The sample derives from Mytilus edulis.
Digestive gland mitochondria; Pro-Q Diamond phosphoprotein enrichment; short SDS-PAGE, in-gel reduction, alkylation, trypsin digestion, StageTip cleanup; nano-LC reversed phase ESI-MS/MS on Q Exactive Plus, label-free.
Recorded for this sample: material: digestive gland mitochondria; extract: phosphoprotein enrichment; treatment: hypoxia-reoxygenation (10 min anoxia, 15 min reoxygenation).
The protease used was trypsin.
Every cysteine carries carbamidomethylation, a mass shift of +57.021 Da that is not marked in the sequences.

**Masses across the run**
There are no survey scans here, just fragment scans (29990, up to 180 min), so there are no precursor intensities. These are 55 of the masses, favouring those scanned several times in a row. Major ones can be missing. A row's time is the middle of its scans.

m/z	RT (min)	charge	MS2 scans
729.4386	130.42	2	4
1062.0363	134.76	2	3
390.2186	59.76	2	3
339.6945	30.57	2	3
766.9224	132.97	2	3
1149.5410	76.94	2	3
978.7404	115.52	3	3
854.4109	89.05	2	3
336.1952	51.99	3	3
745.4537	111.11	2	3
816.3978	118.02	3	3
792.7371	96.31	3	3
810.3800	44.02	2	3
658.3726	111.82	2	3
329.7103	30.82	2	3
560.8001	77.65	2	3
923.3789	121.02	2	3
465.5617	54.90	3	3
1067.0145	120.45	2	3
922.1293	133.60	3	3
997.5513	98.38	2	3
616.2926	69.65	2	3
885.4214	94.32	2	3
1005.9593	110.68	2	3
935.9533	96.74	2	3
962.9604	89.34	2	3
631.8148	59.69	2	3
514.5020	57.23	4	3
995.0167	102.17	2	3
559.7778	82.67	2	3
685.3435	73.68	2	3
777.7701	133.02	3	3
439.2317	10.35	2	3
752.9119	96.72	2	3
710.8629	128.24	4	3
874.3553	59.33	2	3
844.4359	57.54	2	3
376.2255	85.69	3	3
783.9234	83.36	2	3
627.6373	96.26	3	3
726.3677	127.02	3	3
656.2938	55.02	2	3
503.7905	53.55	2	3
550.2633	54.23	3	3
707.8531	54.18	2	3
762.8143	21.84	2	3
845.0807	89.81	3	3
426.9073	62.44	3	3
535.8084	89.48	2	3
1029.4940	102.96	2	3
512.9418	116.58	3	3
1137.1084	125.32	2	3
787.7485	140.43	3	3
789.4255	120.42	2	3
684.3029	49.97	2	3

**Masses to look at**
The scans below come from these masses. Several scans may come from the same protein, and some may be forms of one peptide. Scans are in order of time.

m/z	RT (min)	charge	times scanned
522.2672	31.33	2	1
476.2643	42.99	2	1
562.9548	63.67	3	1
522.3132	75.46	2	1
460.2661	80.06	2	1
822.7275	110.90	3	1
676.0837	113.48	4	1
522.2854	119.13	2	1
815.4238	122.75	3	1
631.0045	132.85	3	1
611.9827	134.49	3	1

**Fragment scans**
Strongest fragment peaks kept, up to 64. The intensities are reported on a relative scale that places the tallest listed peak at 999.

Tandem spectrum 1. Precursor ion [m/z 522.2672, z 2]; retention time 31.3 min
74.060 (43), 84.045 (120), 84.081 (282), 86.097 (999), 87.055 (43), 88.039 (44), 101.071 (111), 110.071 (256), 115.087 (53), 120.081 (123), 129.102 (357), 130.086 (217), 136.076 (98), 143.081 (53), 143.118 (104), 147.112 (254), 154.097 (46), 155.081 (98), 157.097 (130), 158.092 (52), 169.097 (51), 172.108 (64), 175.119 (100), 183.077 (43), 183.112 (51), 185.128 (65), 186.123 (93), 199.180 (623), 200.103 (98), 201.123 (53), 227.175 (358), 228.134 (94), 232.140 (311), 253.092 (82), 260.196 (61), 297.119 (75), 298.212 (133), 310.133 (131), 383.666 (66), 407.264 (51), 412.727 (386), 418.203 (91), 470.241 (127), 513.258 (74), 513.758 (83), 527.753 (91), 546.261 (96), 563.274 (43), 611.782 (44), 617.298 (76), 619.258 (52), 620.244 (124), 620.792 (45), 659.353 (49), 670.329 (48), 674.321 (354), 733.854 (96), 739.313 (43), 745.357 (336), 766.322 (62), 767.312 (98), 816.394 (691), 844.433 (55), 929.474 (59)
Assigned peaks: [(147.112, "y1 +K"), (260.196, "y2 +I"), (407.264, "y3 +F"), (659.353, "y5 +HD"), (844.433, "y7 +NA"), (200.103, "b2 +QA"), (129.102, "y1-H2O"), (130.086, "y1-NH3"), (183.077, "b2-NH3"), (297.119, "b3-NH3"), (619.258, "b6-H2O"), (620.244, "b6-NH3"), (310.133, "b6-H2O²⁺"), (766.322, "b7-H2O"), (767.312, "b7-NH3"), (383.666, "b7-H2O²⁺"), (101.071, "a1"), (172.108, "a2"), (513.258, "precursor-H2O²⁺"), (513.758, "precursor-NH3²⁺"), (84.045, "immonium Q-NH3"), (84.081, "immonium K-NH3"), (86.097, "immonium L/I"), (87.055, "immonium N"), (88.039, "immonium D"), (110.071, "immonium H"), (120.081, "immonium F")]
Possible peptides:
1) QANAHDFIK, confident, 99%
Looks chimeric with: LLAAGAQADGR (2+, m/z 521.79): y1 175.119, b2 227.175, y2 232.140, b3 298.212, y4 418.203, y5 546.261, y6 617.298, y7 674.321, y8 745.357, y9 816.394, y10 929.474

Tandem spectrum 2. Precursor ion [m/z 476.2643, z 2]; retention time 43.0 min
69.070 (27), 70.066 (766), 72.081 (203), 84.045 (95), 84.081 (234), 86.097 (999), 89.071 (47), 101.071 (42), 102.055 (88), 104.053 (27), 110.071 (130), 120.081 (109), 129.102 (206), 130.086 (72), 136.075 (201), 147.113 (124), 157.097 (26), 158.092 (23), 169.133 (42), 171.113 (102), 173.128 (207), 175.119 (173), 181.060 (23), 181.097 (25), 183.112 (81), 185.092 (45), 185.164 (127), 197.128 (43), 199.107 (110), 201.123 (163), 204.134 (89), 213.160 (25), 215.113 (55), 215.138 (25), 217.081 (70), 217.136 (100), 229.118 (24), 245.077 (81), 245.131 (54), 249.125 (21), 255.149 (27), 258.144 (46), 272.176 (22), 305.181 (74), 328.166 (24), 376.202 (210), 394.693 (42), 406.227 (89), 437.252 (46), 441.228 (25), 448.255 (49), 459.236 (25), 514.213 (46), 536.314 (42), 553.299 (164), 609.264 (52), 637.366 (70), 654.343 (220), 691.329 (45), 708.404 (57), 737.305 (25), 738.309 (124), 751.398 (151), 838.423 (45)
Assigned peaks: [(147.113, "y1 +K"), (204.134, "y2 +G"), (305.181, "y3 +T"), (406.227, "y4 +T"), (553.299, "y5 +F"), (654.343, "y6 +T"), (751.398, "y7 +P"), (376.202, "y7²⁺"), (838.423, "y8 +S"), (201.123, "b2 +IS"), (129.102, "y1-H2O"), (130.086, "y1-NH3"), (183.112, "b2-H2O"), (173.128, "a2"), (157.097, "SP-CO internal"), (171.113, "PT-CO internal"), (181.097, "PT-H2O internal"), (185.092, "SP internal"), (199.107, "PT internal"), (249.125, "TF internal"), (70.066, "immonium P"), (84.081, "immonium K-NH3"), (86.097, "immonium L/I"), (120.081, "immonium F")]
Possible peptides:
1) ISPTFTTGK, probable, 90%

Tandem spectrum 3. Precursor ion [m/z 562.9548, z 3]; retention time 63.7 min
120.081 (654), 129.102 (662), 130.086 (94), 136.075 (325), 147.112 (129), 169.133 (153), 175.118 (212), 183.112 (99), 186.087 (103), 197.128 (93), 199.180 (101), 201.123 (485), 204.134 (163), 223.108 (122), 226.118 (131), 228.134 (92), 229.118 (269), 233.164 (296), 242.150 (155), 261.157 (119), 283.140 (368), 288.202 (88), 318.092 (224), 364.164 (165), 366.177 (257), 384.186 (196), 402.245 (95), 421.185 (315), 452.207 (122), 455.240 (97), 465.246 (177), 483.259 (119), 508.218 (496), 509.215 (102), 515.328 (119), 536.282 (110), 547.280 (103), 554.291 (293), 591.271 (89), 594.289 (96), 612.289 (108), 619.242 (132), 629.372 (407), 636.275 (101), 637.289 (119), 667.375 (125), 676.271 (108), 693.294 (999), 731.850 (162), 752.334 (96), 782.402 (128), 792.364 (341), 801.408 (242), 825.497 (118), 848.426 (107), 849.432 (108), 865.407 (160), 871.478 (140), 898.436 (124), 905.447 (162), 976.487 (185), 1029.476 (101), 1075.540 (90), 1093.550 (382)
Assigned peaks: [(147.112, "y1 +K"), (204.134, "y2 +G"), (364.164, "y3 +C"), (421.185, "y4 +G"), (508.218, "y5 +S"), (636.275, "y6 +Q"), (693.294, "y7 +G"), (792.364, "y8 +V"), (905.447, "y9 +L"), (976.487, "y10 +A"), (229.118, "b2 +VE"), (782.402, "b8"), (129.102, "y1-H2O"), (130.086, "y1-NH3"), (676.271, "y7-NH3"), (594.289, "b6-H2O"), (201.123, "a2"), (283.140, "PGQ internal"), (384.186, "PGQT internal"), (554.291, "PGQTVA internal")]
Possible peptides:
1) VEPGQTVALVGQSGCGK, confident, 99%

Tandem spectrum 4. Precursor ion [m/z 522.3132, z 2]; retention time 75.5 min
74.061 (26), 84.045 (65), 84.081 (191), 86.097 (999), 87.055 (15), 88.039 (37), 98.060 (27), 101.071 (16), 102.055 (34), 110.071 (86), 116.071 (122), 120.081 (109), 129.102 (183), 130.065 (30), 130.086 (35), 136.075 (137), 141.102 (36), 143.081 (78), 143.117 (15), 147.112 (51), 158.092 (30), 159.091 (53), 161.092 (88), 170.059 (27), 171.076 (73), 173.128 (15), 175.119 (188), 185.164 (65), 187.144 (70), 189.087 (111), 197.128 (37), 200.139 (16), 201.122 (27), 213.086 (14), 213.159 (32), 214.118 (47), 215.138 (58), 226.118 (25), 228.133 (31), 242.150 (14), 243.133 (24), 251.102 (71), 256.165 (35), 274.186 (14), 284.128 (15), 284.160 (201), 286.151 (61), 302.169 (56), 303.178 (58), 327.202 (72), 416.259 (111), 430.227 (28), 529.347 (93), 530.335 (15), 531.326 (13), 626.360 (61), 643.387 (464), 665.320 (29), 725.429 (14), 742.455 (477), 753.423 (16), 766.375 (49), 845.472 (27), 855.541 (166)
Assigned peaks: [(175.119, "y1 +R"), (303.178, "y2 +Q"), (416.259, "y3 +I"), (529.347, "y4 +L"), (643.387, "y5 +N"), (742.455, "y6 +V"), (855.541, "y7 +I"), (189.087, "b2 +ST"), (302.169, "b3 +I"), (158.092, "y1-NH3"), (286.151, "y2-NH3"), (626.360, "y5-NH3"), (725.429, "y6-NH3"), (171.076, "b2-H2O"), (284.160, "b3-H2O"), (161.092, "a2"), (185.164, "IV-CO internal"), (187.144, "TI-CO internal"), (197.128, "TI-H2O internal"), (200.139, "NL-CO internal"), (213.159, "IV internal"), (214.118, "VN internal"), (215.138, "TI internal"), (228.133, "NL internal"), (242.150, "IQ internal"), (327.202, "IVN internal"), (74.061, "immonium T"), (84.045, "immonium Q-NH3"), (86.097, "immonium L/I"), (87.055, "immonium N"), (101.071, "immonium Q")]
Possible peptides:
1) STIVNLIQR, confident, 99%

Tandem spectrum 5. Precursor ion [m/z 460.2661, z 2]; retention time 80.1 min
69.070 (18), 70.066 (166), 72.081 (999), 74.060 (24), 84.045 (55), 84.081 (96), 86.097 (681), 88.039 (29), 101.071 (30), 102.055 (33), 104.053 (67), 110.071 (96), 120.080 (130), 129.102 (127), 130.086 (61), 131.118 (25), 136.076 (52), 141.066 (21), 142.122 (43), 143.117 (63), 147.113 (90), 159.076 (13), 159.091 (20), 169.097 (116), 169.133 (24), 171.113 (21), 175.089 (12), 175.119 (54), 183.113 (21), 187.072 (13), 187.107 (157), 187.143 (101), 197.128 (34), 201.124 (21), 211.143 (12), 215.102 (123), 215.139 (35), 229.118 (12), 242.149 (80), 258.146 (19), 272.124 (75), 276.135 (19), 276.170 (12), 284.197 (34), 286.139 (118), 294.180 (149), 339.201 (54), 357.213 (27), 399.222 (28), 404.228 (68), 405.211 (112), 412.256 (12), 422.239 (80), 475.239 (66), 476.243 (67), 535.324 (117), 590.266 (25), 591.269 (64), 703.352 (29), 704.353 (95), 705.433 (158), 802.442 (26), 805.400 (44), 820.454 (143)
Assigned peaks: [(147.113, "y1 +K"), (294.180, "y2 +F"), (422.239, "y3 +Q"), (535.324, "y4 +I"), (705.433, "y6 +GL"), (820.454, "y7 +D"), (215.102, "b2 +VD"), (272.124, "b3 +G"), (129.102, "y1-H2O"), (130.086, "y1-NH3"), (276.170, "y2-H2O"), (404.228, "y3-H2O"), (405.211, "y3-NH3"), (802.442, "y7-H2O"), (187.107, "a2"), (143.117, "GL-CO internal"), (171.113, "GL internal"), (242.149, "IQ internal"), (276.135, "QF internal"), (284.197, "GLI internal"), (286.139, "DGL internal"), (399.222, "DGLI internal"), (412.256, "GLIQ internal"), (72.081, "immonium V"), (84.045, "immonium Q-NH3"), (84.081, "immonium K-NH3"), (86.097, "immonium L/I"), (88.039, "immonium D"), (101.071, "immonium Q"), (120.080, "immonium F")]
Possible peptides:
1) VDGLIQFK, confident, 99%

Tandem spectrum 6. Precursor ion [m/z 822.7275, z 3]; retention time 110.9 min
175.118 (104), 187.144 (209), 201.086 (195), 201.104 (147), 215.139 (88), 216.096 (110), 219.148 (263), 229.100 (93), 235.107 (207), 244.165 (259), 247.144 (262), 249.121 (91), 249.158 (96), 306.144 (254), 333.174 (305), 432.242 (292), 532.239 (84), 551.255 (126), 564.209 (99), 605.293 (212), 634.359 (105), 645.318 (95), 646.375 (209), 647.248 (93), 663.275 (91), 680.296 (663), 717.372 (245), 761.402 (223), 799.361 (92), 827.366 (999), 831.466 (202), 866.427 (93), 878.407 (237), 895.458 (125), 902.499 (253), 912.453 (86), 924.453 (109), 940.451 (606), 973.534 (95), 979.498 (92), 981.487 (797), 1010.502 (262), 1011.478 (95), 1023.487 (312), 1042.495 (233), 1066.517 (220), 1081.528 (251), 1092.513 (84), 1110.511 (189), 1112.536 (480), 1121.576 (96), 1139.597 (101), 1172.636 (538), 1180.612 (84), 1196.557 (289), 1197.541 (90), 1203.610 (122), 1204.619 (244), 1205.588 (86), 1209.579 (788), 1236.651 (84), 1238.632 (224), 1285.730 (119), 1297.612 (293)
Assigned peaks: [(333.174, "y3 +GEK"), (432.242, "y4 +V"), (646.375, "y6 +TI"), (761.402, "y7 +D"), (981.487, "y9 +GY"), (1112.536, "y10 +M"), (1209.579, "y11 +P"), (605.293, "y11²⁺"), (551.255, "b5"), (680.296, "b6 +E"), (827.366, "b7 +F"), (940.451, "b8 +I"), (663.275, "b6-NH3"), (1023.487, "b9-H2O"), (1110.511, "b10-H2O"), (912.453, "a8"), (187.144, "IT-CO internal"), (201.104, "PM-CO internal"), (215.139, "IT internal"), (216.096, "SQ internal"), (229.100, "PM internal"), (564.209, "PMGYD internal")]
Possible peptides:
1) DANIHEFITSQPMGYDTIVGEK with an M+1 precursor, confident, 99%

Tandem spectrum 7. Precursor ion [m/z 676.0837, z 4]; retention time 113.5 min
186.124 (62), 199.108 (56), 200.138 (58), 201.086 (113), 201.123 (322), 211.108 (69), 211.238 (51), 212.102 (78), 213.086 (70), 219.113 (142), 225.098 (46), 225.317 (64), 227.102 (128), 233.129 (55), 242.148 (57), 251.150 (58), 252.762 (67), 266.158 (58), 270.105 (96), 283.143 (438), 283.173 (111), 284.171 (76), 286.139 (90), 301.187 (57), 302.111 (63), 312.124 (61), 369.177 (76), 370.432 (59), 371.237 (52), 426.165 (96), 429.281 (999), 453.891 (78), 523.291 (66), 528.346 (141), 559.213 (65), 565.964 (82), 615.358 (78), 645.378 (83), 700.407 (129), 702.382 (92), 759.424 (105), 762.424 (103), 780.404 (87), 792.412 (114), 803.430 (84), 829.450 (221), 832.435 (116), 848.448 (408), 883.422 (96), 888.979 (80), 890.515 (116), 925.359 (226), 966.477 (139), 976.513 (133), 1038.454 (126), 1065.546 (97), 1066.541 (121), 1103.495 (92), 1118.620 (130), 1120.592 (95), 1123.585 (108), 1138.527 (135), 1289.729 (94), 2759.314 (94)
Assigned peaks: [(284.171, "y2 +HK"), (762.424, "y6"), (890.515, "y7 +K"), (1118.620, "y9 +DI"), (702.382, "y12²⁺ +DGI"), (832.435, "y14²⁺ +M[Oxidation]I"), (888.979, "y15²⁺ +I"), (426.165, "b3 +FYD"), (925.359, "b8"), (1038.454, "b9 +I"), (266.158, "y2-H2O"), (283.143, "a2"), (286.139, "IDG internal")]
Possible peptides:
1) FYDPESGEIM[Oxidation]IDGIDIKDLHLHK, probable, 90%

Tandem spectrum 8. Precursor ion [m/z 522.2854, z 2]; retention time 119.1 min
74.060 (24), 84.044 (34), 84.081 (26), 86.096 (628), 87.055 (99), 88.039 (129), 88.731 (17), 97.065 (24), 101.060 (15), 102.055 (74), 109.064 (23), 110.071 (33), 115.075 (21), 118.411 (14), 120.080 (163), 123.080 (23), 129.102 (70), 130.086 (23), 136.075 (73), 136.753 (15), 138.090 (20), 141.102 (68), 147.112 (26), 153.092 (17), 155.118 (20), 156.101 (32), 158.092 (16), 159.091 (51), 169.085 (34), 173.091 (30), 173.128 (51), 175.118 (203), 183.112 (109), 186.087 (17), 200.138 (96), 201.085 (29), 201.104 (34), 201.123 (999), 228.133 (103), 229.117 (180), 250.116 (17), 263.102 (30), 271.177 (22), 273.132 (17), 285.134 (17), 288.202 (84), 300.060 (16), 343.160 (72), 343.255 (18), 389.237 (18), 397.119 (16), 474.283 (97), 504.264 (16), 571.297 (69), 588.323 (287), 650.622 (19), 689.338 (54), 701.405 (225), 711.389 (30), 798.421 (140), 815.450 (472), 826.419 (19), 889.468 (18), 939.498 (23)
Assigned peaks: [(175.118, "y1 +R"), (288.202, "y2 +L"), (474.283, "y3 +W"), (588.323, "y4 +N"), (701.405, "y5 +L"), (815.450, "y6 +N"), (229.117, "b2 +DL"), (343.160, "b3 +N"), (158.092, "y1-NH3"), (271.177, "y2-NH3"), (571.297, "y4-NH3"), (798.421, "y6-NH3"), (88.039, "a1"), (201.123, "a2"), (200.138, "LN-CO internal"), (228.133, "LN internal"), (86.096, "immonium L/I"), (87.055, "immonium N"), (159.091, "immonium W")]
Possible peptides:
1) DLNLNWLR, likely, 80%
2) DLNINWLR, unlikely, 15%

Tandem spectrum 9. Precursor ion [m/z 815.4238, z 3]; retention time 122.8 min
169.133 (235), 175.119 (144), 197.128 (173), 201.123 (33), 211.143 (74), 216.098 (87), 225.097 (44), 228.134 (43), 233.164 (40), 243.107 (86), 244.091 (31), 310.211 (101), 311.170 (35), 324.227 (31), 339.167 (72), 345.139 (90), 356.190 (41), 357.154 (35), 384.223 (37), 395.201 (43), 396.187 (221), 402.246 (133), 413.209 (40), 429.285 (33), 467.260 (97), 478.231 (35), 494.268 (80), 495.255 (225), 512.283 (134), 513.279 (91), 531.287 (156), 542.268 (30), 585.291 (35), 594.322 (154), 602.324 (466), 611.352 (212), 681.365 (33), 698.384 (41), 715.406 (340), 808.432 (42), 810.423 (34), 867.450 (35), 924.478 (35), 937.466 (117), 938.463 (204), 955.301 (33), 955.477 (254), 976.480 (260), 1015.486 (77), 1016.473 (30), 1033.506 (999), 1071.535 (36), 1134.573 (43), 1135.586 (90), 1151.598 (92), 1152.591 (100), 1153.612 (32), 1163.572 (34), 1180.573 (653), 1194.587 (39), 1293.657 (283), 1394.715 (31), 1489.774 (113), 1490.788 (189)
Assigned peaks: [(175.119, "y1 +R"), (402.246, "y3 +NI"), (531.287, "y4 +E"), (602.324, "y5 +A"), (715.406, "y6 +I"), (976.480, "y8 +CT"), (1033.506, "y9 +G"), (1180.573, "y10 +F"), (1293.657, "y11 +L"), (1489.774, "y13 +PV"), (243.107, "b2 +QN"), (356.190, "b3 +I"), (413.209, "b4 +G"), (512.283, "b5 +V"), (611.352, "b6 +V"), (698.384, "b7 +S"), (955.477, "b9 +QE"), (1151.598, "b11 +PV"), (513.279, "y4-H2O"), (585.291, "y5-NH3"), (1015.486, "y9-H2O"), (1016.473, "y9-NH3"), (225.097, "b2-H2O"), (339.167, "b3-NH3"), (395.201, "b4-H2O"), (396.187, "b4-NH3"), (494.268, "b5-H2O"), (495.255, "b5-NH3"), (594.322, "b6-NH3"), (681.365, "b7-NH3"), (808.432, "b8-H2O"), (937.466, "b9-H2O"), (938.463, "b9-NH3"), (1134.573, "b11-NH3"), (1394.715, "b13-NH3"), (169.133, "PV-CO internal"), (197.128, "PV internal"), (216.098, "SQ internal"), (228.134, "NI internal"), (244.091, "EN internal"), (310.211, "PVL internal"), (345.139, "SQE internal"), (384.223, "NIGV internal"), (1152.591, "b11 13C"), (1490.788, "y13 13C")]
Possible peptides:
1) QNIGVVSQEPVLFGCTIAENIR, confident, 99%

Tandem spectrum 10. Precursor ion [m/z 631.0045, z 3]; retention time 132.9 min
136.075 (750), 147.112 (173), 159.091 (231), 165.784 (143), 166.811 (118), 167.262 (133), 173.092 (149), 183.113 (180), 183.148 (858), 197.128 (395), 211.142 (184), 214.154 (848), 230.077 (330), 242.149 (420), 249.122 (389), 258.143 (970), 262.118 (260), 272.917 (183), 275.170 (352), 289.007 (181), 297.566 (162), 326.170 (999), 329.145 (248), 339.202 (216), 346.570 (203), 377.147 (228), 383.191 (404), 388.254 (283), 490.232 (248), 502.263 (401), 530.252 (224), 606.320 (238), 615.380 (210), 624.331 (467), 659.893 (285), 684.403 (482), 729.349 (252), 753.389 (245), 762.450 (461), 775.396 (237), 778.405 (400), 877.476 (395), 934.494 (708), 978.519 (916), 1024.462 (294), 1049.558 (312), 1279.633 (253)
Assigned peaks: [(147.112, "y1 +K"), (275.170, "y2 +Q"), (388.254, "y3 +I"), (615.380, "y5 +NL"), (762.450, "y6 +F"), (877.476, "y7 +D"), (978.519, "y8 +T"), (1049.558, "y9 +A"), (242.149, "b2 +QL"), (339.202, "b3 +P"), (624.331, "b6 +IDG"), (258.143, "y2-NH3"), (606.320, "b6-H2O"), (753.389, "b7-H2O"), (214.154, "a2"), (326.170, "PID internal"), (377.147, "DFN internal"), (383.191, "PIDG internal"), (490.232, "DFNL internal")]
Possible peptides:
1) QLPIDGFAATDFNLIQK, confident, 99%

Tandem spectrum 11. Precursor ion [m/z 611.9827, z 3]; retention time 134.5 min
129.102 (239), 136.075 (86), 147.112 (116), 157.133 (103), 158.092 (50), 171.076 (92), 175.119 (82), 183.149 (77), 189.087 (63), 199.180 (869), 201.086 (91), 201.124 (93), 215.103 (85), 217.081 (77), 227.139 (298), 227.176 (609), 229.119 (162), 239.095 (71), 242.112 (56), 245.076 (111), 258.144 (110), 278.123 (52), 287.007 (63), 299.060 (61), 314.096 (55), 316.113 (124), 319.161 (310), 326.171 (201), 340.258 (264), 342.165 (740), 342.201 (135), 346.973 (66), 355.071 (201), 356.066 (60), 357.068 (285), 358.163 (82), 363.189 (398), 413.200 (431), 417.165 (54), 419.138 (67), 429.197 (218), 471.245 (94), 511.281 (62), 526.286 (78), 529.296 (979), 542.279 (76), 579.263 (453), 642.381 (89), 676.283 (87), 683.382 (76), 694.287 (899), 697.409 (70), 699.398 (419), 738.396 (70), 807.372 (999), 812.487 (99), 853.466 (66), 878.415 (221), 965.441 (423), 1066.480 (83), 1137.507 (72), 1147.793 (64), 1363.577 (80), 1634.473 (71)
Assigned peaks: [(147.112, "y1 +K"), (363.189, "y3 +SE"), (579.263, "y5 +SE"), (694.287, "y6 +D"), (807.372, "y7 +L"), (878.415, "y8 +A"), (965.441, "y9 +S"), (1066.480, "y10 +T"), (1137.507, "y11 +A"), (227.176, "b2 +IL"), (340.258, "b3 +L"), (697.409, "b6 +LDE"), (129.102, "y1-H2O"), (258.144, "y2-H2O"), (676.283, "y6-H2O"), (1363.577, "y13-H2O"), (199.180, "a2"), (171.076, "TS-H2O internal"), (189.087, "TS internal"), (201.086, "EA internal"), (201.124, "LD-CO internal"), (217.081, "SE internal"), (229.119, "LD internal"), (245.076, "DE internal"), (316.113, "DEA internal"), (342.201, "LLD internal"), (358.163, "LDE internal"), (419.138, "DSES internal"), (429.197, "LDEA internal"), (471.245, "LLDE internal")]
Possible peptides:
1) ILLLDEATSALDSESEK, confident, 99%

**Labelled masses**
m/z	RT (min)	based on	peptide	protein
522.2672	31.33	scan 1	QANAHDFIK	ABCB1 (A0A8S3SN35)
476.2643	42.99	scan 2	ISPTFTTGK	CYP3A (A0A8S3V4T9)
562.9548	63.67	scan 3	VEPGQTVALVGQSGCGK	ABCB1 (A0A8S3SN35)
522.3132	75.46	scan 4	STIVNLIQR	ABCB1 (A0A8S3SN35)
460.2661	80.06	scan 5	VDGLIQFK	ABCB1 (A0A8S3SN35)
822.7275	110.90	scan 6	DANIHEFITSQPMGYDTIVGEK with an M+1 precursor	ABCB1 (A0A8S3SN35)
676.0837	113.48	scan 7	FYDPESGEIM[Oxidation]IDGIDIKDLHLHK	ABCB1 (A0A8S3SN35)
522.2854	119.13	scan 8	DLNLNWLR (I or L uncertain)	ABCB1 (A0A8S3SN35)
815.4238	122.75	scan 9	QNIGVVSQEPVLFGCTIAENIR	ABCB1 (A0A8S3SN35)
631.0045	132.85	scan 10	QLPIDGFAATDFNLIQK	CYP3A (A0A8S3V4T9)
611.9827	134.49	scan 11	ILLLDEATSALDSESEK	ABCB1 (A0A8S3SN35)

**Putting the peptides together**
- Scans 1, 3, 4, 5, 6, 7, 8, 9 and 11: 9 peptides of ABCB1 (MEDL_34698, A0A8S3SN35). These scans cover residues 249-257, 275-304, 321-329, 856-863, 885-901, 911-933, 975-996 and 1020-1036 of its 1102 residues.
- Scans 2 and 10: 2 peptides of CYP3A (MEDL_63095, A0A8S3V4T9). These scans cover residues 53-69 and 135-143 of its 482 residues.